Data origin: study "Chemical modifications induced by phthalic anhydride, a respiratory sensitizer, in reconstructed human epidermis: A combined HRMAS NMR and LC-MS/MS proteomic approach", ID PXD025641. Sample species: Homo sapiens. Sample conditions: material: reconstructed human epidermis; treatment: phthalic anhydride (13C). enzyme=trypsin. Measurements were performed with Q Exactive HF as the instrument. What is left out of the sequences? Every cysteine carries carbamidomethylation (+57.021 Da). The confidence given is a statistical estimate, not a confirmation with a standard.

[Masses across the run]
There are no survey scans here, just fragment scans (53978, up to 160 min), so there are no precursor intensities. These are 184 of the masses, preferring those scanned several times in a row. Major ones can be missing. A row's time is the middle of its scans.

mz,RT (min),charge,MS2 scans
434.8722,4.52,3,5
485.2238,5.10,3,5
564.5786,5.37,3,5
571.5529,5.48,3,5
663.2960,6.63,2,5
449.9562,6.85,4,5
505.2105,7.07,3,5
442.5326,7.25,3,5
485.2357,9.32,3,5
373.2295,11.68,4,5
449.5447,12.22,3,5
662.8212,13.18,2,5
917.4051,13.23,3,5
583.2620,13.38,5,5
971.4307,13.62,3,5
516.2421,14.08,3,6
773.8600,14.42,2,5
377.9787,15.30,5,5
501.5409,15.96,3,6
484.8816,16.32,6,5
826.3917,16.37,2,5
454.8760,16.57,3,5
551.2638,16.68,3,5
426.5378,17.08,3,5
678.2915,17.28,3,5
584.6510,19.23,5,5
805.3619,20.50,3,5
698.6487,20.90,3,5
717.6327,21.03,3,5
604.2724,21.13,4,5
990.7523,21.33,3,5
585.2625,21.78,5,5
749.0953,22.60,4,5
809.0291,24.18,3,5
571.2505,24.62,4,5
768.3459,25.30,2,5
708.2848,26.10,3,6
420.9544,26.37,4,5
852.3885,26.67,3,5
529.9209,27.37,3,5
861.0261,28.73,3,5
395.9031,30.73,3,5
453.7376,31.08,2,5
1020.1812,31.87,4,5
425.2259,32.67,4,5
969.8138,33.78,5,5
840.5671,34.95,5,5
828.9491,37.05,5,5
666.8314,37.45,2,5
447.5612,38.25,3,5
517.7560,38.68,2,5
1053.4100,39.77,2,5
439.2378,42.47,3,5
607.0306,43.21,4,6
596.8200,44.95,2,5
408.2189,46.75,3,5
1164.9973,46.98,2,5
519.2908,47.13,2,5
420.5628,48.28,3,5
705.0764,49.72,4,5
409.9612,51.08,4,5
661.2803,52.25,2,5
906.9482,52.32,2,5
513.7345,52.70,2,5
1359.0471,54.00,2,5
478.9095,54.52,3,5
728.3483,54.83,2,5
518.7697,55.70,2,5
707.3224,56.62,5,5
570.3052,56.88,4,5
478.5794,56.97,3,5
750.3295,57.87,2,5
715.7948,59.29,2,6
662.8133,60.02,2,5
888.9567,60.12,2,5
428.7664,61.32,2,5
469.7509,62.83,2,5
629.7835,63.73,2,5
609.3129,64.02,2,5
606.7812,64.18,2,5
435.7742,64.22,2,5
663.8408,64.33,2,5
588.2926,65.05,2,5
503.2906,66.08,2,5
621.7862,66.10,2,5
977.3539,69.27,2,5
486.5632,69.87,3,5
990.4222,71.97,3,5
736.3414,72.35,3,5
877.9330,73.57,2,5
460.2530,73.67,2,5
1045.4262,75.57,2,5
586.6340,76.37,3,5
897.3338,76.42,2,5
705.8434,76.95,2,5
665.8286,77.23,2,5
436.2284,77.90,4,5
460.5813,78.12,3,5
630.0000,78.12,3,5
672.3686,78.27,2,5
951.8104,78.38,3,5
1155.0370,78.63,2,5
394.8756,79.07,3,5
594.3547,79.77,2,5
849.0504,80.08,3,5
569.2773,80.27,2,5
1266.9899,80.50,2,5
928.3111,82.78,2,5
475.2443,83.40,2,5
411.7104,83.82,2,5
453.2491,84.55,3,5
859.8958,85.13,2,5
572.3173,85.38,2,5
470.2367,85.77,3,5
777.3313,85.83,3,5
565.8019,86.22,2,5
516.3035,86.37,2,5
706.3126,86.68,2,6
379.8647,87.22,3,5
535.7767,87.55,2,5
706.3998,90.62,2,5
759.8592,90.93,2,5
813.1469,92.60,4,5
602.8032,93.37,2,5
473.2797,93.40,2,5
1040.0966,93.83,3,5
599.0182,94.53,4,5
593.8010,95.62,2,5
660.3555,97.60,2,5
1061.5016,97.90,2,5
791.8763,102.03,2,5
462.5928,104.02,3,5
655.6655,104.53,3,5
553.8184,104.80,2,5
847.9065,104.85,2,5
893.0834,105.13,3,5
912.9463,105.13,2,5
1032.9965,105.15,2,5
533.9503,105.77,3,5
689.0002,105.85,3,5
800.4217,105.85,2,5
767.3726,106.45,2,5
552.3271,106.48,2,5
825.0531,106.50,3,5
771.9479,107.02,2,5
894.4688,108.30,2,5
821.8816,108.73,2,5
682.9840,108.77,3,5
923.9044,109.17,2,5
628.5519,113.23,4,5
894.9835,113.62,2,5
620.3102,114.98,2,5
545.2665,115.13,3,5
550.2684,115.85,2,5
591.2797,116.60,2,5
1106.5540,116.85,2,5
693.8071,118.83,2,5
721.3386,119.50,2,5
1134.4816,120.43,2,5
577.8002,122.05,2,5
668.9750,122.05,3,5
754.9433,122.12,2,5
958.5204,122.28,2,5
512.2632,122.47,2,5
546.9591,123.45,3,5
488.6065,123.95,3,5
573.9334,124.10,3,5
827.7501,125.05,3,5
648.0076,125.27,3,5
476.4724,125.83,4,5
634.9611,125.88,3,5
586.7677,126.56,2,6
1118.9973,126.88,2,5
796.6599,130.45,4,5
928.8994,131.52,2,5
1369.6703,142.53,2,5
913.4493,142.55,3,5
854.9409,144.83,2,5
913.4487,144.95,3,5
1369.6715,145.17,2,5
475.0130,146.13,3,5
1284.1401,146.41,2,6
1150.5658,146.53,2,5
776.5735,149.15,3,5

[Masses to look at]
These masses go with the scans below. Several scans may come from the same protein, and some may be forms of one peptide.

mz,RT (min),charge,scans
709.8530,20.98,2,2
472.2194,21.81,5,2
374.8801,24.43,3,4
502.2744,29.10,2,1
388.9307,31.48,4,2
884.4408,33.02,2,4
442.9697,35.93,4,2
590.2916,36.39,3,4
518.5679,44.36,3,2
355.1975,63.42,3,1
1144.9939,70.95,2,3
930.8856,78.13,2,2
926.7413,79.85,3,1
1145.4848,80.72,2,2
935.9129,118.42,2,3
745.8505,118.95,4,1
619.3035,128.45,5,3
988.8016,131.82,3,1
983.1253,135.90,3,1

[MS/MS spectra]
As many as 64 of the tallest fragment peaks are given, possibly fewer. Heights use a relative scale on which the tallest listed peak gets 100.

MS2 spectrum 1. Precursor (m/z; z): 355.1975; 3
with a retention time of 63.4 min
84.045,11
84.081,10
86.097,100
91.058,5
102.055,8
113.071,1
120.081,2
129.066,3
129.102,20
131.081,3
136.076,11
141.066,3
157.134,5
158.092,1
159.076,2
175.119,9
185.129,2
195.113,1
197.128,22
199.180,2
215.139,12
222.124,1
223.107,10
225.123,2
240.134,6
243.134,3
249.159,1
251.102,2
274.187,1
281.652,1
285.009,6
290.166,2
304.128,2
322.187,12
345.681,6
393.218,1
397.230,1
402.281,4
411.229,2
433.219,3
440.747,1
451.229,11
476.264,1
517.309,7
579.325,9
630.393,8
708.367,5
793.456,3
Identified fragments:
| m/z | ion |
|---|---|
| 175.119 | y1 +R |
| 322.187 | y2 +F |
| 451.229 | y3 +E |
| 579.325 | y4 +K |
| 290.166 | y4 2+ |
| 708.367 | y5 +E |
| 411.229 | y6 2+ +L |
| 243.134 | b2 +EL |
| 158.092 | y1-NH3 |
| 433.219 | y3-H2O |
| 281.652 | y4-NH3 2+ |
| 345.681 | y5-H2O 2+ |
| 225.123 | b2-H2O |
| 102.055 | a1 |
| 215.139 | a2 |
| 84.045 | imm E-H2O |
| 84.081 | imm K-NH3 |
| 86.097 | imm L/I |
| 120.081 | imm F |
Candidate peptides:
1) ELLEKEFR [0.99]
Protein: Filaggrin (FLG, P20930)
Probable second peptide in the scan: LASYLDKVR/3 at m/z 355.54, with b2 185.129, y2 274.187, y3 402.281, y4 517.309, y5 630.393, y6 793.456

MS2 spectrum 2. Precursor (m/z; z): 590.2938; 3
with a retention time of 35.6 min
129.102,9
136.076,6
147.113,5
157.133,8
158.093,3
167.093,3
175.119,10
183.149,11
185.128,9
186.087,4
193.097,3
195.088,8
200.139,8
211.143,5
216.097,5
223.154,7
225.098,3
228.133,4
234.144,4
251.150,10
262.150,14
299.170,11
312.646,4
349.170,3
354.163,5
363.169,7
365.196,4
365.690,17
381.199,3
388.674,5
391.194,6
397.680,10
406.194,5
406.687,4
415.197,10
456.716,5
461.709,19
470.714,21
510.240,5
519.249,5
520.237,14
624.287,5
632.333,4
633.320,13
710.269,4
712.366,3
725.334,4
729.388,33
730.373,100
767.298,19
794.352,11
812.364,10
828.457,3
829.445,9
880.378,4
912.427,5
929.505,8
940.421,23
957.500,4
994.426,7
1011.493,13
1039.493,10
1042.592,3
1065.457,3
Identified fragments:
| m/z | ion |
|---|---|
| 175.119 | y1 +R |
| 262.150 | y2 +S |
| 391.194 | y3 +E |
| 520.237 | y4 +Q[+0.9840] |
| 633.320 | y5 +L |
| 730.373 | y6 +P |
| 365.690 | y6 2+ |
| 829.445 | y7 +V |
| 957.500 | y8 +Q |
| 381.199 | b3 +SRH |
| 510.240 | b4 +E |
| 624.287 | b5 +N |
| 312.646 | b5 2+ |
| 725.334 | b6 +T |
| 363.169 | b6 2+ |
| 812.364 | b7 +S |
| 406.687 | b7 2+ |
| 940.421 | b8 +Q |
| 470.714 | b8 2+ |
| 1039.493 | b9 +V |
| 158.093 | y1-NH3 |
| 712.366 | y6-H2O |
| 354.163 | b6-H2O 2+ |
| 794.352 | b7-H2O |
| 397.680 | b7-H2O 2+ |
| 461.709 | b8-H2O 2+ |
| 912.427 | a8 |
| 1011.493 | a9 |
| 183.149 | internal PL-CO |
| 200.139 | internal QV-CO |
| 211.143 | internal PL |
| 216.097 | internal NT |
| 228.133 | internal QV |
Candidate peptides:
1) SRHENTSQVPLQ[+0.9840]ESR [0.95]
Protein: Filaggrin (FLG, P20930)

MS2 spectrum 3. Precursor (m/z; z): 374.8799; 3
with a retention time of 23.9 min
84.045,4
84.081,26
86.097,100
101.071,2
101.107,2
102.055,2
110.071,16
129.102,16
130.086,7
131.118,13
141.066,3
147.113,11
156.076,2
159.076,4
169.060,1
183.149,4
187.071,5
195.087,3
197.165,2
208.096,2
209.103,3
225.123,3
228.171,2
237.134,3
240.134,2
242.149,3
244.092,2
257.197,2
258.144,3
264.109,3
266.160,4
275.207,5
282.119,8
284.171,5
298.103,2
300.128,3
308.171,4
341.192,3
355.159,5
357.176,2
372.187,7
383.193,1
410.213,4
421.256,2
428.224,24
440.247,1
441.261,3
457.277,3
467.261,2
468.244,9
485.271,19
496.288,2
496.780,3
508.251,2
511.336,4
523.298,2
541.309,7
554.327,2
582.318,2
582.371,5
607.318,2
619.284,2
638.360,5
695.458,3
Identified fragments:
| m/z | ion |
|---|---|
| 147.113 | y1 +K |
| 284.171 | y2 +H |
| 341.192 | y3 +G |
| 428.224 | y4 +S |
| 541.309 | y5 +I |
| 638.360 | y6 +P |
| 258.144 | b2 +KE |
| 372.187 | b3 +N |
| 485.271 | b4 +L |
| 582.318 | b5 +P |
| 129.102 | y1-H2O |
| 130.086 | y1-NH3 |
| 266.160 | y2-H2O |
| 410.213 | y4-H2O |
| 523.298 | y5-H2O |
| 240.134 | b2-H2O |
| 355.159 | b3-NH3 |
| 467.261 | b4-H2O |
| 468.244 | b4-NH3 |
| 101.107 | a1 |
| 457.277 | a4 |
| 554.327 | a5 |
| 195.087 | internal GH |
| 244.092 | internal EN |
| 264.109 | internal SGH-H2O |
| 282.119 | internal SGH |
| 357.176 | internal ENL |
| 84.045 | imm E-H2O |
| 84.081 | imm K-NH3 |
| 86.097 | imm L/I |
| 102.055 | imm E |
| 110.071 | imm H |
Candidate peptides:
1) KENLPISGHK [0.99]
Protein: Filaggrin (FLG, P20930)

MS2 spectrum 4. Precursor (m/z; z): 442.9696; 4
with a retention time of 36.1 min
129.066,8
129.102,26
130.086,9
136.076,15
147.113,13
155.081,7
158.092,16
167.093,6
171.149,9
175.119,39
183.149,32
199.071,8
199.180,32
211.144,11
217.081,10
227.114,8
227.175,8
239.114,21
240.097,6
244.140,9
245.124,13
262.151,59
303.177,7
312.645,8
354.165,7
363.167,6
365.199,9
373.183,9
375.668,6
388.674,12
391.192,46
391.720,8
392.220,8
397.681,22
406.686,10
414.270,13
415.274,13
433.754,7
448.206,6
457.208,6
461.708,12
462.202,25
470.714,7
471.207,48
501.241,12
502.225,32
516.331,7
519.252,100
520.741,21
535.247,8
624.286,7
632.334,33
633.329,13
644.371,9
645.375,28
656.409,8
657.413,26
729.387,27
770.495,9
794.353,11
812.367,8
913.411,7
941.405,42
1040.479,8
The same neutral mass as scan 2, at another charge. A modification may sit on another residue here, which would move the fragments between the two sites. The peaks in common include that scan's b5, b5 2+, b6 2+, b7, b7 2+, y1, y2 and y3.
Identified fragments:
| m/z | ion |
|---|---|
| 175.119 | y1 +R |
| 262.151 | y2 +S |
| 391.192 | y3 +E |
| 519.252 | y4 +Q |
| 632.334 | y5 +L |
| 729.387 | y6 +P |
| 365.199 | y6 2+ |
| 244.140 | b2 +SR |
| 624.286 | b5 +HEN |
| 312.645 | b5 2+ |
| 363.167 | b6 2+ +T |
| 812.367 | b7 +S |
| 406.686 | b7 2+ |
| 941.405 | b8 +Q[+0.9840] |
| 471.207 | b8 2+ |
| 1040.479 | b9 +V |
| 520.741 | b9 2+ |
| 158.092 | y1-NH3 |
| 245.124 | y2-NH3 |
| 373.183 | y3-H2O |
| 501.241 | y4-H2O |
| 502.225 | y4-NH3 |
| 227.114 | b2-NH3 |
| 354.165 | b6-H2O 2+ |
| 794.353 | b7-H2O |
| 397.681 | b7-H2O 2+ |
| 462.202 | b8-H2O 2+ |
| 913.411 | a8 |
| 183.149 | internal PL-CO |
| 199.071 | internal SQ[+0.9840]-H2O |
| 211.144 | internal PL |
| 217.081 | internal SQ[+0.9840] |
Candidate peptides:
1) SRHENTSQ[+0.9840]VPLQESR [0.99]
Protein: Filaggrin (FLG, P20930)

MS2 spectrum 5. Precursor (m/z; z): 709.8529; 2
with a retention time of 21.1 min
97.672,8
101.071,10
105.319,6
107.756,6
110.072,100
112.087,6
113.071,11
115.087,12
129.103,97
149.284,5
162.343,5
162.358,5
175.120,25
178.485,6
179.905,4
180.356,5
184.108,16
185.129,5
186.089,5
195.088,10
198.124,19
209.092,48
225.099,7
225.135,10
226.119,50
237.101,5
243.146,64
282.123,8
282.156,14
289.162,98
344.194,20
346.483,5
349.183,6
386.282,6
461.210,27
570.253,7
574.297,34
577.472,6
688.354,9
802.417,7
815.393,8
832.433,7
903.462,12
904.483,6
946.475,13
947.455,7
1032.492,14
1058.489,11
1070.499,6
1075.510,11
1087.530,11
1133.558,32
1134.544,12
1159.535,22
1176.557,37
Identified fragments:
| m/z | ion |
|---|---|
| 175.120 | y1 +R |
| 289.162 | y2 +N |
| 461.210 | y4 +GD |
| 574.297 | y5 +L |
| 832.433 | y7 +TR[+0.9840] |
| 946.475 | y8 +N |
| 1075.510 | y9 +E |
| 1176.557 | y10 +T |
| 243.146 | b2 +NK |
| 344.194 | b3 +T |
| 815.393 | y7-NH3 |
| 1058.489 | y9-NH3 |
| 1159.535 | y10-NH3 |
| 225.135 | b2-H2O |
| 226.119 | b2-NH3 |
| 570.253 | b5-NH3 |
| 112.087 | imm R-NH3 |
Candidate peptides:
1) NKTENTR[+0.9840]LGDNR [0.90]
Protein: Filaggrin (FLG, P20930)

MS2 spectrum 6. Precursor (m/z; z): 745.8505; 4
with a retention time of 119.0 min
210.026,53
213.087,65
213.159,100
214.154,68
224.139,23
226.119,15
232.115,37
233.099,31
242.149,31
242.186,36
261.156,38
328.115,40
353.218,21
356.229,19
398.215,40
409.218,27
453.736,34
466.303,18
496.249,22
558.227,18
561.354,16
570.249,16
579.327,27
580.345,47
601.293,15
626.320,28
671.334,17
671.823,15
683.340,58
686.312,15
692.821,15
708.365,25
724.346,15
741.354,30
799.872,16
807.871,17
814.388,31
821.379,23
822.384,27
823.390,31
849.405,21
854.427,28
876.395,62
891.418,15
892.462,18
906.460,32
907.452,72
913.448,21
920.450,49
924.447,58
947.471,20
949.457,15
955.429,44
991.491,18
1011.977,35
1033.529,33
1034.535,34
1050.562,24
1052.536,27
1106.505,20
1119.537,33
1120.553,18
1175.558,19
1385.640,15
Identified fragments:
| m/z | ion |
|---|---|
| 261.156 | y2 +NK |
| 398.215 | y3 +H |
| 626.320 | y5 +ID |
| 741.354 | y6 +D |
| 854.427 | y7 +L |
| 991.491 | y8 +H |
| 496.249 | y8 2+ |
| 1106.505 | y9 +D |
| 692.821 | y11 2+ +FM |
| 799.872 | y13 2+ +DV |
| 849.405 | y14 2+ +V |
| 686.312 | y17 3+ +PDM[+15.9949] |
| 242.149 | b2 +QI |
| 823.390 | b21 3+ |
| 224.139 | b2-H2O |
| 466.303 | b4-NH3 |
| 580.345 | b5-NH3 |
| 906.460 | b8-H2O |
| 907.452 | b8-NH3 |
| 453.736 | b8-H2O 2+ |
| 1119.537 | b10-NH3 |
| 214.154 | a2 |
| 328.115 | internal PDD |
| 356.229 | internal LKN |
Candidate peptides:
1) QILKNPDDPDM[+15.9949]VDVFMDHLDIDHNK [0.95]
Protein: Filaggrin (FLG, P20930)

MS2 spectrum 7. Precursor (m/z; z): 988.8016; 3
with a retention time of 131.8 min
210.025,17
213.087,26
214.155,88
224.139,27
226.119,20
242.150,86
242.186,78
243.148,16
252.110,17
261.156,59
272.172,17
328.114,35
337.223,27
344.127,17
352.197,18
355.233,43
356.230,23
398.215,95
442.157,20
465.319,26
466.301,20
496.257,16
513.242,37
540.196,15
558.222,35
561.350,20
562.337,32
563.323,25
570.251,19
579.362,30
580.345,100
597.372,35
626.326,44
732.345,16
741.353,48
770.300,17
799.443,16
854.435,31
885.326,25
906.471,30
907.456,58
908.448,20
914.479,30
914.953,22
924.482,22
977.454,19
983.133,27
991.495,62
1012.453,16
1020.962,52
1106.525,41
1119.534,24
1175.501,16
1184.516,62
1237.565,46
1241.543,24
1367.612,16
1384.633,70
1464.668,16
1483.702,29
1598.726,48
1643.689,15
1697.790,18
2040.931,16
Compared with scan 6, this peptide measures about 15.99 Da lighter. The peaks in common include that scan's b2, y2, y3, y5, y6, y7, y8 and y9.
Identified fragments:
| m/z | ion |
|---|---|
| 261.156 | y2 +NK |
| 398.215 | y3 +H |
| 513.242 | y4 +D |
| 626.326 | y5 +I |
| 741.353 | y6 +D |
| 854.435 | y7 +L |
| 991.495 | y8 +H |
| 1106.525 | y9 +D |
| 1237.565 | y10 +M |
| 1384.633 | y11 +F |
| 1483.702 | y12 +V |
| 1598.726 | y13 +D |
| 1697.790 | y14 +V |
| 2040.931 | y17 +PDM |
| 1020.962 | y17 2+ |
| 1184.516 | y20 2+ +PDD |
| 1241.543 | y21 2+ +N |
| 242.150 | b2 +QI |
| 355.233 | b3 +L |
| 597.372 | b5 +KN |
| 924.482 | b8 +PDD |
| 1367.612 | y11-NH3 |
| 1012.453 | y17-NH3 2+ |
| 1175.501 | y20-H2O 2+ |
| 224.139 | b2-H2O |
| 337.223 | b3-H2O |
| 465.319 | b4-H2O |
| 466.301 | b4-NH3 |
| 579.362 | b5-H2O |
| 580.345 | b5-NH3 |
| 906.471 | b8-H2O |
| 907.456 | b8-NH3 |
| 1119.534 | b10-NH3 |
| 1464.668 | b13-NH3 |
| 732.345 | b13-H2O 2+ |
| 214.155 | a2 |
| 983.133 | p-NH3 3+ |
| 213.087 | internal PD |
| 242.186 | internal LK |
| 252.110 | internal HN |
| 328.114 | internal PDD |
| 344.127 | internal PDM |
| 356.230 | internal LKN |
| 442.157 | internal NPDD |
| 540.196 | internal PDDPD |
| 558.222 | internal PDMVD |
Candidate peptides:
1) QILKNPDDPDMVDVFMDHLDIDHNK [0.99]
Protein: Filaggrin (FLG, P20930)

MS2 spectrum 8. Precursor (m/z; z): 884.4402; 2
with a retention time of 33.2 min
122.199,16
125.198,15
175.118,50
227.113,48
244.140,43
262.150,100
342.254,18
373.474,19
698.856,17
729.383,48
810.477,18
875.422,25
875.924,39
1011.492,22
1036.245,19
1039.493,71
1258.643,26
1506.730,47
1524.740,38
Relative to scan 4, this peptide measures about 0.98 Da lighter. The peaks in common include that scan's b2, y1, y2 and y6. Shifted by that mass: that scan's b9 to 1039.493.
Identified fragments:
| m/z | ion |
|---|---|
| 175.118 | y1 +R |
| 262.150 | y2 +S |
| 729.383 | y6 |
| 1258.643 | y11 |
| 1524.740 | y13 +HE |
| 244.140 | b2 +SR |
| 1039.493 | b9 |
| 1506.730 | b13 |
| 227.113 | b2-NH3 |
| 1011.492 | a9 |
| 875.422 | p-H2O 2+ |
| 875.924 | p-NH3 2+ |
Candidate peptides:
1) SRHENTSQVPLQESR [0.90]
Protein: Filaggrin (FLG, P20930)

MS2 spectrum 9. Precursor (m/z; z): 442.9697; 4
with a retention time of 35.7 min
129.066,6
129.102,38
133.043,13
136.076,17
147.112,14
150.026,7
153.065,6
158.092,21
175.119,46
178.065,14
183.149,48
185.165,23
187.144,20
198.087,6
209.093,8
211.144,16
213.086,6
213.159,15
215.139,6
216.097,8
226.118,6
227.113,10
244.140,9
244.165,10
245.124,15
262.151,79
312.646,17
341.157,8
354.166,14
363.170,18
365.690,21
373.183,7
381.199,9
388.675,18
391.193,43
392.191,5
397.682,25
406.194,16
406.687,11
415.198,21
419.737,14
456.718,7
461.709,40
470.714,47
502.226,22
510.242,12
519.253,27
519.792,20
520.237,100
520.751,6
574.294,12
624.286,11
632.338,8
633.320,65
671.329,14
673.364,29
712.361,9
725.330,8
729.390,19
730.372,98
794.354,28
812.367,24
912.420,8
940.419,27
The same precursor as scan 4 and at about the same time. A modification may sit on another residue here, which would move the fragments between the two sites. Recurring here: that scan's b5, b5 2+, b6 2+, b7, b7 2+, y1, y2 and y3.
Identified fragments:
| m/z | ion |
|---|---|
| 175.119 | y1 +R |
| 262.151 | y2 +S |
| 391.193 | y3 +E |
| 520.237 | y4 +Q[+0.9840] |
| 633.320 | y5 +L |
| 730.372 | y6 +P |
| 365.690 | y6 2+ |
| 244.140 | b2 +SR |
| 381.199 | b3 +H |
| 510.242 | b4 +E |
| 624.286 | b5 +N |
| 312.646 | b5 2+ |
| 725.330 | b6 +T |
| 363.170 | b6 2+ |
| 812.367 | b7 +S |
| 406.687 | b7 2+ |
| 940.419 | b8 +Q |
| 470.714 | b8 2+ |
| 158.092 | y1-NH3 |
| 245.124 | y2-NH3 |
| 373.183 | y3-H2O |
| 502.226 | y4-H2O |
| 712.361 | y6-H2O |
| 227.113 | b2-NH3 |
| 354.166 | b6-H2O 2+ |
| 794.354 | b7-H2O |
| 397.682 | b7-H2O 2+ |
| 461.709 | b8-H2O 2+ |
| 183.149 | internal PL-CO |
| 198.087 | internal NT-H2O |
| 211.144 | internal PL |
| 216.097 | internal NT |
Candidate peptides:
1) SRHENTSQVPLQ[+0.9840]ESR [0.98]
Protein: Filaggrin (FLG, P20930)

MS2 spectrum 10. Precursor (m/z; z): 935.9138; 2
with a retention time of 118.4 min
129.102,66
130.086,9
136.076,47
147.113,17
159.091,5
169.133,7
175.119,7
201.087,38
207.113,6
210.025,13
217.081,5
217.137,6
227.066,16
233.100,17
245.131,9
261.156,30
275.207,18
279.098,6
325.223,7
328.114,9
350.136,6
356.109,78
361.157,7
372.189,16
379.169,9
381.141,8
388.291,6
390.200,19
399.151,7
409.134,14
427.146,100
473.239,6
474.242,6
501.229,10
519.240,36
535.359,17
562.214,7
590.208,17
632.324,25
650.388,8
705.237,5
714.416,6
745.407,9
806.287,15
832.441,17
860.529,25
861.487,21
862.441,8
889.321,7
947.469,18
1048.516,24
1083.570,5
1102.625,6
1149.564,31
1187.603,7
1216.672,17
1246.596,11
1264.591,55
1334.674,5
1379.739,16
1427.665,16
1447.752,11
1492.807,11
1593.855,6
Identified fragments:
| m/z | ion |
|---|---|
| 147.113 | y1 +K |
| 261.156 | y2 +N |
| 390.200 | y3 +E |
| 519.240 | y4 +E |
| 632.324 | y5 +L |
| 745.407 | y6 +L |
| 832.441 | y7 +S |
| 947.469 | y8 +D |
| 474.242 | y8 2+ |
| 1048.516 | y9 +T |
| 1149.564 | y10 +T |
| 1264.591 | y11 +D |
| 1427.665 | y12 +Y |
| 129.102 | y1-H2O |
| 130.086 | y1-NH3 |
| 372.189 | y3-H2O |
| 501.229 | y4-H2O |
| 227.066 | b2-NH3 |
| 356.109 | b3-NH3 |
| 427.146 | b4-NH3 |
| 590.208 | b5-NH3 |
| 705.237 | b6-NH3 |
| 806.287 | b7-NH3 |
| 201.087 | internal EA |
| 217.081 | internal DT |
| 279.098 | internal YD |
| 350.136 | internal AYD |
| 136.076 | imm Y |
Candidate peptides:
1) QDEAYDTTDSLLEENK [0.99]
Protein: Filaggrin (FLG, P20930)

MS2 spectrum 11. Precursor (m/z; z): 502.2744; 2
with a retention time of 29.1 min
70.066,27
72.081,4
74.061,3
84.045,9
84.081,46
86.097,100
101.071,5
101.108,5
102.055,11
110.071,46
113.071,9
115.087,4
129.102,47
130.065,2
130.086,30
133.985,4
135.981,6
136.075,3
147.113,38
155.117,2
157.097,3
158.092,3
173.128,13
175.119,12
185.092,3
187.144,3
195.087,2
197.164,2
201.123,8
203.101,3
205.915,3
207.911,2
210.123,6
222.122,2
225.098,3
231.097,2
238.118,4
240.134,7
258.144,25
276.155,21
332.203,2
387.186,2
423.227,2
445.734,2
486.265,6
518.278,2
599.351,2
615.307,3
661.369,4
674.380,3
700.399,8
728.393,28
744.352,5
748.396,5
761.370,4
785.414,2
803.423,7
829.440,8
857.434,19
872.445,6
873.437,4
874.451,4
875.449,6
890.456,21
Identified fragments:
| m/z | ion |
|---|---|
| 147.113 | y1 +K |
| 276.155 | y2 +E |
| 518.278 | y4 +LE |
| 674.380 | y5 +R |
| 803.423 | y6 +E |
| 890.456 | y7 +S |
| 445.734 | y7 2+ |
| 201.123 | b2 +LS |
| 486.265 | b4 +ER |
| 599.351 | b5 +L |
| 728.393 | b6 +E |
| 857.434 | b7 +E |
| 129.102 | y1-H2O |
| 130.086 | y1-NH3 |
| 258.144 | y2-H2O |
| 387.186 | y3-H2O |
| 785.414 | y6-H2O |
| 872.445 | y7-H2O |
| 873.437 | y7-NH3 |
| 173.128 | a2 |
| 700.399 | a6 |
| 829.440 | a7 |
| 84.045 | imm E-H2O |
| 84.081 | imm K-NH3 |
| 86.097 | imm L/I |
| 101.108 | imm K |
| 102.055 | imm E |
Candidate peptides:
1) LSERLEEK [0.99]
Protein: Filaggrin (FLG, P20930)

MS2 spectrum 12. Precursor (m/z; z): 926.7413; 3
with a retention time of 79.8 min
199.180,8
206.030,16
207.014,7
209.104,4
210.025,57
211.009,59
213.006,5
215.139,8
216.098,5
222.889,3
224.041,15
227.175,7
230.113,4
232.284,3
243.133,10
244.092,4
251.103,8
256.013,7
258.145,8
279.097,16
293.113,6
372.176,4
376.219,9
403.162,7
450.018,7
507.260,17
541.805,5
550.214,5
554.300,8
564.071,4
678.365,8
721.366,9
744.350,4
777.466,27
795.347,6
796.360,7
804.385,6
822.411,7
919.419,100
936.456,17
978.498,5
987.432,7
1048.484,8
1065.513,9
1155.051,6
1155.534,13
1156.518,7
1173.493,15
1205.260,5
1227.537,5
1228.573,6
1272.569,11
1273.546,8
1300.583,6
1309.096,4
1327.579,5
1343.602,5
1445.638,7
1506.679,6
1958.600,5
Identified fragments:
| m/z | ion |
|---|---|
| 376.219 | y3 +TQK |
| 507.260 | y4 +M |
| 721.366 | y6 +GR[+0.9840] |
| 822.411 | y7 +T |
| 936.456 | y8 +N |
| 1065.513 | y9 +E |
| 1228.573 | y10 +Y |
| 1343.602 | y11 +D |
| 1506.679 | y12 +Y |
| 243.133 | b2 +LE |
| 372.176 | b3 +E |
| 744.350 | b6 +KED |
| 987.432 | b8 +NE |
| 1173.493 | b10 +EG |
| 1272.569 | b11 +V |
| 258.145 | y2-NH3 |
| 919.419 | y8-NH3 |
| 1048.484 | y9-NH3 |
| 215.139 | a2 |
Candidate peptides:
1) LEEKEDNEEGVYDYENTGR[+0.9840]MTQK [0.90]
Protein: Filaggrin (FLG, P20930)

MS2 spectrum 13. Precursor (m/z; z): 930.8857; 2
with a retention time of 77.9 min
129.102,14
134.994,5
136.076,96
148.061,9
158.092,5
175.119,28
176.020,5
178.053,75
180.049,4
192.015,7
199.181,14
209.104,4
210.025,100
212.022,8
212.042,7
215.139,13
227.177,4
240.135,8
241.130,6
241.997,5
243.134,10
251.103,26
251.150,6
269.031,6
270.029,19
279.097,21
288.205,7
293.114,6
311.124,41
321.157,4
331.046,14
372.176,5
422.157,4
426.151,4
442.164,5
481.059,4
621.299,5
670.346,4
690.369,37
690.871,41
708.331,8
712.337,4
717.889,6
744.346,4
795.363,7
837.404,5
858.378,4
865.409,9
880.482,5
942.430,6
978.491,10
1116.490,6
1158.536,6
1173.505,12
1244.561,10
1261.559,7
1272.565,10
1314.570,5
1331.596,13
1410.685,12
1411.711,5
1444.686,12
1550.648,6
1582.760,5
Relative to scan 12, the neutral mass is about 917.45 Da lighter. Shared peaks include scan 12's b2, b3, b6, b10 and b11. Moved by the same mass: scan 12's y10 to 311.124 (y2 here), y11 to 426.151 (y3 here).
Identified fragments:
| m/z | ion |
|---|---|
| 148.061 | y1 +E |
| 311.124 | y2 +Y |
| 426.151 | y3 +D |
| 243.134 | b2 +LE |
| 372.176 | b3 +E |
| 744.346 | b6 +KED |
| 858.378 | b7 +N |
| 1116.490 | b9 +EE |
| 1173.505 | b10 +G |
| 1272.565 | b11 +V |
| 1550.648 | b13 +YD |
| 293.114 | y2-H2O |
| 215.139 | a2 |
| 1244.561 | a11 |
| 442.164 | internal YDY |
| 136.076 | imm Y |
Candidate peptides:
1) LEEKEDNEEGVYDYE [0.99]
Protein: Filaggrin (FLG, P20930)

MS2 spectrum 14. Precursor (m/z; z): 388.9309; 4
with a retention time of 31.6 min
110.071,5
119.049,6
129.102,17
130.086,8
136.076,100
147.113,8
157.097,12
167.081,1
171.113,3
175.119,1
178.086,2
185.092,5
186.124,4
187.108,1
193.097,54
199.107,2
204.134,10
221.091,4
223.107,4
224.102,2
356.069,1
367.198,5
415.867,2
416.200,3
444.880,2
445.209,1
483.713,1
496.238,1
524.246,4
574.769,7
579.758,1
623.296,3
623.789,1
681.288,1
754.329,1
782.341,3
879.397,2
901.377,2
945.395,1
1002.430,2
Identified fragments:
| m/z | ion |
|---|---|
| 147.113 | y1 +K |
| 204.134 | y2 +G |
| 367.198 | y3 +Y |
| 496.238 | y4 +E |
| 754.329 | y6 +EE |
| 524.246 | y8 2+ +HR |
| 574.769 | y9 2+ +T |
| 623.296 | y10 2+ +P |
| 415.867 | y10 3+ |
| 444.880 | y11 3+ +S |
| 221.091 | b2 +GY |
| 129.102 | y1-H2O |
| 130.086 | y1-NH3 |
| 186.124 | y2-H2O |
| 187.108 | y2-NH3 |
| 193.097 | a2 |
| 157.097 | internal SP-CO |
| 167.081 | internal SP-H2O |
| 171.113 | internal PT-CO |
| 185.092 | internal SP |
| 199.107 | internal PT |
| 110.071 | imm H |
| 136.076 | imm Y |
| 416.200 | y10 3+ M+1 |
Candidate peptides:
1) GYSPTHREEEYGK [0.99]
Protein: Filaggrin (FLG, P20930)

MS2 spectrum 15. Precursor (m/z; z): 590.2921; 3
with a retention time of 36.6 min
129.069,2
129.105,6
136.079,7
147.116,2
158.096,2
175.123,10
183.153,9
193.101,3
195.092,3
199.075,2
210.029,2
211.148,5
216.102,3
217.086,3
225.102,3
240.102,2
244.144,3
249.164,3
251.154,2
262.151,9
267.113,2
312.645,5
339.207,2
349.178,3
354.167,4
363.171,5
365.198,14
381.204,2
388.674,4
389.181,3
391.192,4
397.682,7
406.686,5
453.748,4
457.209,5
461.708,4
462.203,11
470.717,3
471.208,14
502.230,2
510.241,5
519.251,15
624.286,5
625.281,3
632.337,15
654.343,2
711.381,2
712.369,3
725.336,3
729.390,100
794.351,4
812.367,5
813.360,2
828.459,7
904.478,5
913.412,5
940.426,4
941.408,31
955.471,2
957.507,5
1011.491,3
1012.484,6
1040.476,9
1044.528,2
Same neutral mass as scan 9, at another charge. A modification may sit on another residue here, which would move the fragments between the two sites. Shared peaks include that scan's b5, b5 2+, b6, b6 2+, b7, b7 2+, y2 and y3.
Identified fragments:
| m/z | ion |
|---|---|
| 262.151 | y2 +SR |
| 391.192 | y3 +E |
| 519.251 | y4 +Q |
| 632.337 | y5 +L |
| 729.390 | y6 +P |
| 365.198 | y6 2+ |
| 828.459 | y7 +V |
| 957.507 | y8 +Q[+0.9840] |
| 1044.528 | y9 +S |
| 244.144 | b2 +SR |
| 381.204 | b3 +H |
| 510.241 | b4 +E |
| 624.286 | b5 +N |
| 312.645 | b5 2+ |
| 725.336 | b6 +T |
| 363.171 | b6 2+ |
| 812.367 | b7 +S |
| 406.686 | b7 2+ |
| 941.408 | b8 +Q[+0.9840] |
| 471.208 | b8 2+ |
| 1040.476 | b9 +V |
| 502.230 | y4-NH3 |
| 711.381 | y6-H2O |
| 712.369 | y6-NH3 |
| 354.167 | b6-H2O 2+ |
| 794.351 | b7-H2O |
| 397.682 | b7-H2O 2+ |
| 462.203 | b8-H2O 2+ |
| 913.412 | a8 |
| 1012.484 | a9 |
Candidate peptides:
1) SRHENTSQ[+0.9840]VPLQESR [0.99]
Protein: Filaggrin (FLG, P20930)

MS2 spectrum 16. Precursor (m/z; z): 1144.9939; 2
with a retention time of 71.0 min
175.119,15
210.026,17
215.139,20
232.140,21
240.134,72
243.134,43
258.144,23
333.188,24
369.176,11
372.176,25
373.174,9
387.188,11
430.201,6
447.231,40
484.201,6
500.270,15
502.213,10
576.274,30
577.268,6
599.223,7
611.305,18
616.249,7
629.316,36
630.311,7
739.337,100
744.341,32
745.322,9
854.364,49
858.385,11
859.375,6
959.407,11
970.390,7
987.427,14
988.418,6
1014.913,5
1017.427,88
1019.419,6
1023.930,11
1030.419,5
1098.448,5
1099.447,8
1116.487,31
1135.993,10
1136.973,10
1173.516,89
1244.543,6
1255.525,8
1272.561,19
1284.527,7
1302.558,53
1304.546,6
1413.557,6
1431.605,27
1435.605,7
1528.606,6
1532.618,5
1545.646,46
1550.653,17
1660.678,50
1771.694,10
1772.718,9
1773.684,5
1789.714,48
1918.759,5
Relative to scan 13, the neutral mass is about 428.22 Da heavier. The peaks in common include that scan's b2, b3, b6, b7, b11 and b13. Moved by the same mass: scan 13's y1 to 576.274 (y5 here), y2 to 739.337 (y6 here), y3 to 854.364 (y7 here).
Identified fragments:
| m/z | ion |
|---|---|
| 175.119 | y1 +R |
| 232.140 | y2 +G |
| 333.188 | y3 +T |
| 447.231 | y4 +N |
| 576.274 | y5 +E |
| 739.337 | y6 +Y |
| 854.364 | y7 +D |
| 1017.427 | y8 +Y |
| 1173.516 | y10 +GV |
| 1302.558 | y11 +E |
| 1431.605 | y12 +E |
| 1545.646 | y13 +N |
| 1660.678 | y14 +D |
| 1789.714 | y15 +E |
| 959.407 | y16 2+ +K |
| 1023.930 | y17 2+ +E |
| 243.134 | b2 +LE |
| 372.176 | b3 +E |
| 500.270 | b4 +K |
| 629.316 | b5 +E |
| 744.341 | b6 +D |
| 858.385 | b7 +N |
| 987.427 | b8 +E |
| 1272.561 | b11 +EGV |
| 1550.653 | b13 +YD |
| 430.201 | y4-NH3 |
| 1528.606 | y13-NH3 |
| 1771.694 | y15-H2O |
| 611.305 | b5-H2O |
| 1099.447 | b9-NH3 |
| 1255.525 | b11-NH3 |
| 215.139 | a2 |
| 1135.993 | p-H2O 2+ |
| 240.134 | internal EK-H2O |
| 258.144 | internal EK |
| 369.176 | internal EEK-H2O |
| 373.174 | internal KED |
| 387.188 | internal EEK |
| 502.213 | internal EKED |
Candidate peptides:
1) LEEKEDNEEGVYDYENTGR [0.99]
Protein: Filaggrin (FLG, P20930)

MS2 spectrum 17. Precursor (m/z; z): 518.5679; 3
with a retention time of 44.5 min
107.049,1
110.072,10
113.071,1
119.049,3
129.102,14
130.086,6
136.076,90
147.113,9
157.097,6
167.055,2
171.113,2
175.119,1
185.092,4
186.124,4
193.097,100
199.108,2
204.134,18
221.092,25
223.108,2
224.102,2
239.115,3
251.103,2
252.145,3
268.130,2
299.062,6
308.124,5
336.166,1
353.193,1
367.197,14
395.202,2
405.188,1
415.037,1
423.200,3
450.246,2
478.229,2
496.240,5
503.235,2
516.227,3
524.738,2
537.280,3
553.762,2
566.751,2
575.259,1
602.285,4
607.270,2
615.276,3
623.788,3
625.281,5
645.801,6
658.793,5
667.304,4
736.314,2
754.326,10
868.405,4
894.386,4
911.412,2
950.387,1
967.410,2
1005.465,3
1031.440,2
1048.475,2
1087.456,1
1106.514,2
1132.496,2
Against scan 14, the neutral mass is about 0.99 Da heavier. Recurring here: that scan's b2, y1, y2, y3, y4 and y6. Shifted by that mass, divided by the ion's charge: scan 14's y8 2+ to 524.738, y9 2+ to 575.259, y10 2+ to 623.788.
Identified fragments:
| m/z | ion |
|---|---|
| 147.113 | y1 +K |
| 204.134 | y2 +G |
| 367.197 | y3 +Y |
| 496.240 | y4 +E |
| 625.281 | y5 +E |
| 754.326 | y6 +E |
| 911.412 | y7 +R[+0.9840] |
| 1048.475 | y8 +H |
| 524.738 | y8 2+ |
| 575.259 | y9 2+ +T |
| 623.788 | y10 2+ +P |
| 667.304 | y11 2+ +S |
| 221.092 | b2 +GY |
| 308.124 | b3 +S |
| 129.102 | y1-H2O |
| 130.086 | y1-NH3 |
| 186.124 | y2-H2O |
| 478.229 | y4-H2O |
| 607.270 | y5-H2O |
| 736.314 | y6-H2O |
| 894.386 | y7-NH3 |
| 1031.440 | y8-NH3 |
| 516.227 | y8-NH3 2+ |
| 1132.496 | y9-NH3 |
| 566.751 | y9-NH3 2+ |
| 615.276 | y10-NH3 2+ |
| 658.793 | y11-NH3 2+ |
| 193.097 | a2 |
| 157.097 | internal SP-CO |
| 171.113 | internal PT-CO |
| 185.092 | internal SP |
| 199.108 | internal PT |
| 223.108 | internal YS-CO |
| 239.115 | internal TH |
| 251.103 | internal YS |
| 336.166 | internal PTH |
| 423.200 | internal SPTH |
| 110.072 | imm H |
| 136.076 | imm Y |
Candidate peptides:
1) GYSPTHR[+0.9840]EEEYGK [0.90]
Protein: Filaggrin (FLG, P20930)

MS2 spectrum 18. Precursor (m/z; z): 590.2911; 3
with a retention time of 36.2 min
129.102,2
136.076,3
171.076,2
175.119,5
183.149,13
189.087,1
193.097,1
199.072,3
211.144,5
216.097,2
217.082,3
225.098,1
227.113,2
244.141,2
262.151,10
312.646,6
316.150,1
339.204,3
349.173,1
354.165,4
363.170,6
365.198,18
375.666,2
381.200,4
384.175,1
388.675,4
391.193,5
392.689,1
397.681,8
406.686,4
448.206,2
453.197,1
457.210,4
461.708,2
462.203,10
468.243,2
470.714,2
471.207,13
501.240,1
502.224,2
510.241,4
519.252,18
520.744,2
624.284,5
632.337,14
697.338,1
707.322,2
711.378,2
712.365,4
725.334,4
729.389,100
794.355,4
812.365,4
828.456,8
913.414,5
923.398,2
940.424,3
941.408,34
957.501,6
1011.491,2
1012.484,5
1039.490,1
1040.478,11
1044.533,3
Same neutral mass as scan 9, at another charge and at about the same time. A modification may sit on another residue here, which would move the fragments between the two sites. Shared peaks include that scan's b5 2+, b6, b6 2+, b7, b7 2+, y1, y2 and y3.
Identified fragments:
| m/z | ion |
|---|---|
| 175.119 | y1 +R |
| 262.151 | y2 +S |
| 391.193 | y3 +E |
| 519.252 | y4 +Q |
| 632.337 | y5 +L |
| 729.389 | y6 +P |
| 365.198 | y6 2+ |
| 828.456 | y7 +V |
| 957.501 | y8 +Q[+0.9840] |
| 1044.533 | y9 +S |
| 244.141 | b2 +SR |
| 381.200 | b3 +H |
| 510.241 | b4 +E |
| 624.284 | b5 +N |
| 312.646 | b5 2+ |
| 725.334 | b6 +T |
| 363.170 | b6 2+ |
| 812.365 | b7 +S |
| 406.686 | b7 2+ |
| 941.408 | b8 +Q[+0.9840] |
| 471.207 | b8 2+ |
| 1040.478 | b9 +V |
| 520.744 | b9 2+ |
| 501.240 | y4-H2O |
| 502.224 | y4-NH3 |
| 711.378 | y6-H2O |
| 712.365 | y6-NH3 |
| 227.113 | b2-NH3 |
| 707.322 | b6-H2O |
| 354.165 | b6-H2O 2+ |
| 794.355 | b7-H2O |
| 397.681 | b7-H2O 2+ |
| 923.398 | b8-H2O |
| 462.203 | b8-H2O 2+ |
| 697.338 | a6 |
| 913.414 | a8 |
| 1012.484 | a9 |
| 171.076 | internal TS-H2O |
| 183.149 | internal PL-CO |
| 189.087 | internal TS |
| 199.072 | internal SQ[+0.9840]-H2O |
| 211.144 | internal PL |
| 216.097 | internal NT |
| 217.082 | internal SQ[+0.9840] |
| 316.150 | internal SQ[+0.9840]V |
| 339.204 | internal PLQ |
| 468.243 | internal PLQE |
Candidate peptides:
1) SRHENTSQ[+0.9840]VPLQESR [0.99]
Protein: Filaggrin (FLG, P20930)

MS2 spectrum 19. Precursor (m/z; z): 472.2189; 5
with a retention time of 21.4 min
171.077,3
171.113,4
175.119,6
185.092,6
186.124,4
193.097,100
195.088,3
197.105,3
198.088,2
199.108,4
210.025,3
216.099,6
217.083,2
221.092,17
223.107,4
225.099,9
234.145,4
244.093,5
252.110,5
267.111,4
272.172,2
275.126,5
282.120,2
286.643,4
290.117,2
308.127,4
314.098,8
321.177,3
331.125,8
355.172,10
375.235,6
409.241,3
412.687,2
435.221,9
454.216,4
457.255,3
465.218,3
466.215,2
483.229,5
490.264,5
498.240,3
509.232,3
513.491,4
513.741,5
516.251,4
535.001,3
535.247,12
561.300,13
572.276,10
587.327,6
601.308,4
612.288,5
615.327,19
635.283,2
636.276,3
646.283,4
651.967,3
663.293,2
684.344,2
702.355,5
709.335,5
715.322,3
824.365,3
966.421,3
Identified fragments:
| m/z | ion |
|---|---|
| 234.145 | y2 +SK |
| 321.177 | y3 +S |
| 435.221 | y4 +N |
| 572.276 | y5 +H |
| 286.643 | y5 2+ |
| 709.335 | y6 +H |
| 355.172 | y6 2+ |
| 715.322 | y12 2+ |
| 221.092 | b2 +GY |
| 308.127 | b3 +S |
| 290.117 | b3-H2O |
| 193.097 | a2 |
| 171.113 | internal PT-CO |
| 185.092 | internal SP |
| 186.124 | internal GK |
| 199.108 | internal PT |
| 252.110 | internal NH |
| 275.126 | internal HH |
Candidate peptides:
1) GYSPTHREEEYGKNHHNSSK [0.90]
Protein: Filaggrin (FLG, P20930)

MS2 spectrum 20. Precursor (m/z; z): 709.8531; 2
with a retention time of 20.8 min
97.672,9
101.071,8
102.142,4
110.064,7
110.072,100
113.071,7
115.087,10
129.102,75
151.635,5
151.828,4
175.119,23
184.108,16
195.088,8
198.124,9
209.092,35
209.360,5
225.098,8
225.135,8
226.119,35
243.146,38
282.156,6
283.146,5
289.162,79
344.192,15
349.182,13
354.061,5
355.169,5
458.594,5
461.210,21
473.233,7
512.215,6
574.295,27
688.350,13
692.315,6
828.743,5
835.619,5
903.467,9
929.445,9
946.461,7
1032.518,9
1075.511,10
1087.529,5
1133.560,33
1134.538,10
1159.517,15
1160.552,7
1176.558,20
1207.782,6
Same precursor as scan 5 and at about the same time. Recurring here: scan 5's b3, y1, y2, y4, y5, y8, y9 and y10.
Identified fragments:
| m/z | ion |
|---|---|
| 175.119 | y1 +R |
| 289.162 | y2 +N |
| 461.210 | y4 +GD |
| 574.295 | y5 +L |
| 946.461 | y8 +NTR[+0.9840] |
| 1075.511 | y9 +E |
| 1176.558 | y10 +T |
| 243.146 | b2 +NK |
| 344.192 | b3 +T |
| 473.233 | b4 +E |
| 929.445 | y8-NH3 |
| 1159.517 | y10-NH3 |
| 225.135 | b2-H2O |
| 226.119 | b2-NH3 |
Candidate peptides:
1) NKTENTR[+0.9840]LGDNR [0.98]
Protein: Filaggrin (FLG, P20930)

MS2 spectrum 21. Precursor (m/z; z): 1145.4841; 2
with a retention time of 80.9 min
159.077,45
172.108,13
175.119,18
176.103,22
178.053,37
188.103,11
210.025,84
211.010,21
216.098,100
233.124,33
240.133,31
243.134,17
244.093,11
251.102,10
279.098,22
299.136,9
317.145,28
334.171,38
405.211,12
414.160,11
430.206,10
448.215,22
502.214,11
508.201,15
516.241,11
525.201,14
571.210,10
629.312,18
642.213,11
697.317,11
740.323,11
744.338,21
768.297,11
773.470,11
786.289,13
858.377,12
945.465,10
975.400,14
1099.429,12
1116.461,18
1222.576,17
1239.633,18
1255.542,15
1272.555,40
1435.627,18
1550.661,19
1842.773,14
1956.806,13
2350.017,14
Relative to scan 16, this peptide measures about 0.98 Da heavier. Shared peaks include that scan's b2, b5, b6, b7, b11 and b13. Moved by the same mass: that scan's y1 to 176.103, y2 to 233.124, y3 to 334.171, y4 to 448.215, y6 to 740.323.
Identified fragments:
| m/z | ion |
|---|---|
| 176.103 | y1 +R[+0.9840] |
| 233.124 | y2 +G |
| 334.171 | y3 +T |
| 448.215 | y4 +N |
| 740.323 | y6 +YE |
| 243.134 | b2 +LE |
| 629.312 | b5 +EKE |
| 744.338 | b6 +D |
| 858.377 | b7 +N |
| 1116.461 | b9 +EE |
| 1272.555 | b11 +GV |
| 1435.627 | b12 +Y |
| 1550.661 | b13 +D |
| 1842.773 | b15 +YE |
| 1956.806 | b16 +N |
| 159.077 | y1-NH3 |
| 216.098 | y2-NH3 |
| 317.145 | y3-NH3 |
| 430.206 | y4-H2O |
| 1099.429 | b9-NH3 |
| 1255.542 | b11-NH3 |
| 244.093 | internal NE |
| 251.102 | internal YD-CO |
| 279.098 | internal YD |
| 502.214 | internal EKED |
| 508.201 | internal YENT |
Candidate peptides:
1) LEEKEDNEEGVYDYENTGR[+0.9840] [0.90]
Protein: Filaggrin (FLG, P20930)

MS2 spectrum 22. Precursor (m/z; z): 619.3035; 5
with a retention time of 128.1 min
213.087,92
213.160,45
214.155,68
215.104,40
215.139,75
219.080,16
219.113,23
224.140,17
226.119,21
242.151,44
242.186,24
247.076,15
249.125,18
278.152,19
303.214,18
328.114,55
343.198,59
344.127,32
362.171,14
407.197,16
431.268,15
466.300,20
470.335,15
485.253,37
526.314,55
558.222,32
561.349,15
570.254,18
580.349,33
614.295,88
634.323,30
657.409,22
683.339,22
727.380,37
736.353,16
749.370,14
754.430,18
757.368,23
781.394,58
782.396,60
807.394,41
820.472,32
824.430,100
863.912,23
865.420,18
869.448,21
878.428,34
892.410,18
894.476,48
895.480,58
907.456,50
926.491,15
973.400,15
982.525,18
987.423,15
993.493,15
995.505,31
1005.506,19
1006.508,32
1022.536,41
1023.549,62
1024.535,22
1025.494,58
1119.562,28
Against scan 7, this peptide measures about 128.10 Da heavier. Shared peaks include scan 7's b2. Shifted by that mass: that scan's y3 to 526.314 (y4 here), y5 to 754.430 (y6 here), y6 to 869.448 (y7 here), y7 to 982.525 (y8 here).
Identified fragments:
| m/z | ion |
|---|---|
| 526.314 | y4 |
| 754.430 | y6 +ID |
| 869.448 | y7 +D |
| 982.525 | y8 +L |
| 683.339 | y11 2+ +MDH |
| 863.912 | y14 2+ +DVF |
| 242.151 | b2 +QI |
| 224.140 | b2-H2O |
| 466.300 | b4-NH3 |
| 580.349 | b5-NH3 |
| 907.456 | b8-NH3 |
| 214.155 | a2 |
Candidate peptides:
1) QILKNPDDPDMVDVFMDHLDIDHNKK [0.90]
Protein: Filaggrin (FLG, P20930)

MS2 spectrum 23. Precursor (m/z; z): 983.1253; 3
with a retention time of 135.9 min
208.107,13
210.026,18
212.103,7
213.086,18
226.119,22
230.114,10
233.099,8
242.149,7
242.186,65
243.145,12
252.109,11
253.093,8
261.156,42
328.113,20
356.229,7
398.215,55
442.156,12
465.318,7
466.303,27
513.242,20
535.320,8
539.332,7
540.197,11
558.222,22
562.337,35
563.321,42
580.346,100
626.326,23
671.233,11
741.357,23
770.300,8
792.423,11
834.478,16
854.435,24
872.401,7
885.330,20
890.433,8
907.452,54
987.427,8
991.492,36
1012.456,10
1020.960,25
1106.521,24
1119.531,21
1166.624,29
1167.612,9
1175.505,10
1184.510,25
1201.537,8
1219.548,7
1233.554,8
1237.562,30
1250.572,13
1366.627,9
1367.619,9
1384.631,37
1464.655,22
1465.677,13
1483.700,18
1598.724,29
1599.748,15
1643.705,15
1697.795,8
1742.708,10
Against scan 7, the neutral mass is about 17.03 Da lighter. Shared peaks include that scan's y9, y10, y11, y12, y13, y14, y17 2+ and y20 2+. Shifted by that mass: that scan's b5 to 580.346, b8 to 907.452.
Identified fragments:
| m/z | ion |
|---|---|
| 261.156 | y2 +NK |
| 398.215 | y3 +H |
| 513.242 | y4 +D |
| 626.326 | y5 +I |
| 741.357 | y6 +D |
| 854.435 | y7 +L |
| 991.492 | y8 +H |
| 1106.521 | y9 +D |
| 1237.562 | y10 +M |
| 1384.631 | y11 +F |
| 1483.700 | y12 +V |
| 1598.724 | y13 +D |
| 1697.795 | y14 +V |
| 1020.960 | y17 2+ +PDM |
| 1184.510 | y20 2+ +PDD |
| 466.303 | b4 |
| 580.346 | b5 +N |
| 792.423 | b7 +PD |
| 907.452 | b8 +D |
| 1119.531 | b10 +PD |
| 1250.572 | b11 +M |
| 1464.655 | b13 +VD |
| 243.145 | y2-H2O |
| 1219.548 | y10-H2O |
| 1366.627 | y11-H2O |
| 1465.677 | y12-H2O |
| 1012.456 | y17-NH3 2+ |
| 1175.505 | y20-H2O 2+ |
| 562.337 | b5-H2O |
| 563.321 | b5-NH3 |
| 890.433 | b8-NH3 |
| 1233.554 | b11-NH3 |
| 212.103 | internal NP |
| 213.086 | internal PD |
| 242.186 | internal LK |
| 252.109 | internal HN |
| 253.093 | internal DH |
| 328.113 | internal PDD |
| 356.229 | internal LKN |
| 442.156 | internal NPDD |
| 540.197 | internal PDDPD |
| 558.222 | internal PDMVD |
| 671.233 | internal PDDPDM |
| 1367.619 | y11-H2O M+1 |
Candidate peptides:
1) [-17.0265]-QILKNPDDPDMVDVFMDHLDIDHNK [0.99]
Protein: Filaggrin (FLG, P20930)

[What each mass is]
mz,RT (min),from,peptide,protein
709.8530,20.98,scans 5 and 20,NKTENTR[+0.9840]LGDNR,FLG
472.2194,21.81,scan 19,GYSPTHREEEYGKNHHNSSK,FLG
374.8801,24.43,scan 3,KENLPISGHK,FLG
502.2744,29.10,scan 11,LSERLEEK,FLG
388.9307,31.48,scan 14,GYSPTHREEEYGK,FLG
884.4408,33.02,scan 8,SRHENTSQVPLQESR,FLG
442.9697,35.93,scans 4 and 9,SRHENTSQ[+0.9840]VPLQESR,FLG
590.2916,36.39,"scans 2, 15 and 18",SRHENTSQ[+0.9840]VPLQESR,FLG
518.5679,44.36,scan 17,GYSPTHR[+0.9840]EEEYGK,FLG
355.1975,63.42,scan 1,ELLEKEFR,FLG
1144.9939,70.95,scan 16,LEEKEDNEEGVYDYENTGR,FLG
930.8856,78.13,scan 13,LEEKEDNEEGVYDYE,FLG
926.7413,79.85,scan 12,LEEKEDNEEGVYDYENTGR[+0.9840]MTQK,FLG
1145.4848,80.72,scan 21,LEEKEDNEEGVYDYENTGR[+0.9840],FLG
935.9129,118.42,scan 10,QDEAYDTTDSLLEENK,FLG
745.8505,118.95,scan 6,QILKNPDDPDM[+15.9949]VDVFMDHLDIDHNK,FLG
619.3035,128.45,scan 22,QILKNPDDPDMVDVFMDHLDIDHNKK,FLG
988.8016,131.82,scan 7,QILKNPDDPDMVDVFMDHLDIDHNK,FLG
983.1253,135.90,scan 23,[-17.0265]-QILKNPDDPDMVDVFMDHLDIDHNK,FLG

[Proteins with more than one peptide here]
- Scans 1, 2, 3, 4, 5, 6, 7, 8, 9, 10, 11, 12, 13, 14, 15, 16, 17, 18, 19, 20, 21, 22 and 23: 13 peptides of Filaggrin (FLG, P20930). These scans cover residues 35-68, 91-100, 163-182, 186-197, 200-226, 240-255 and 274-288 of its 4061 residues.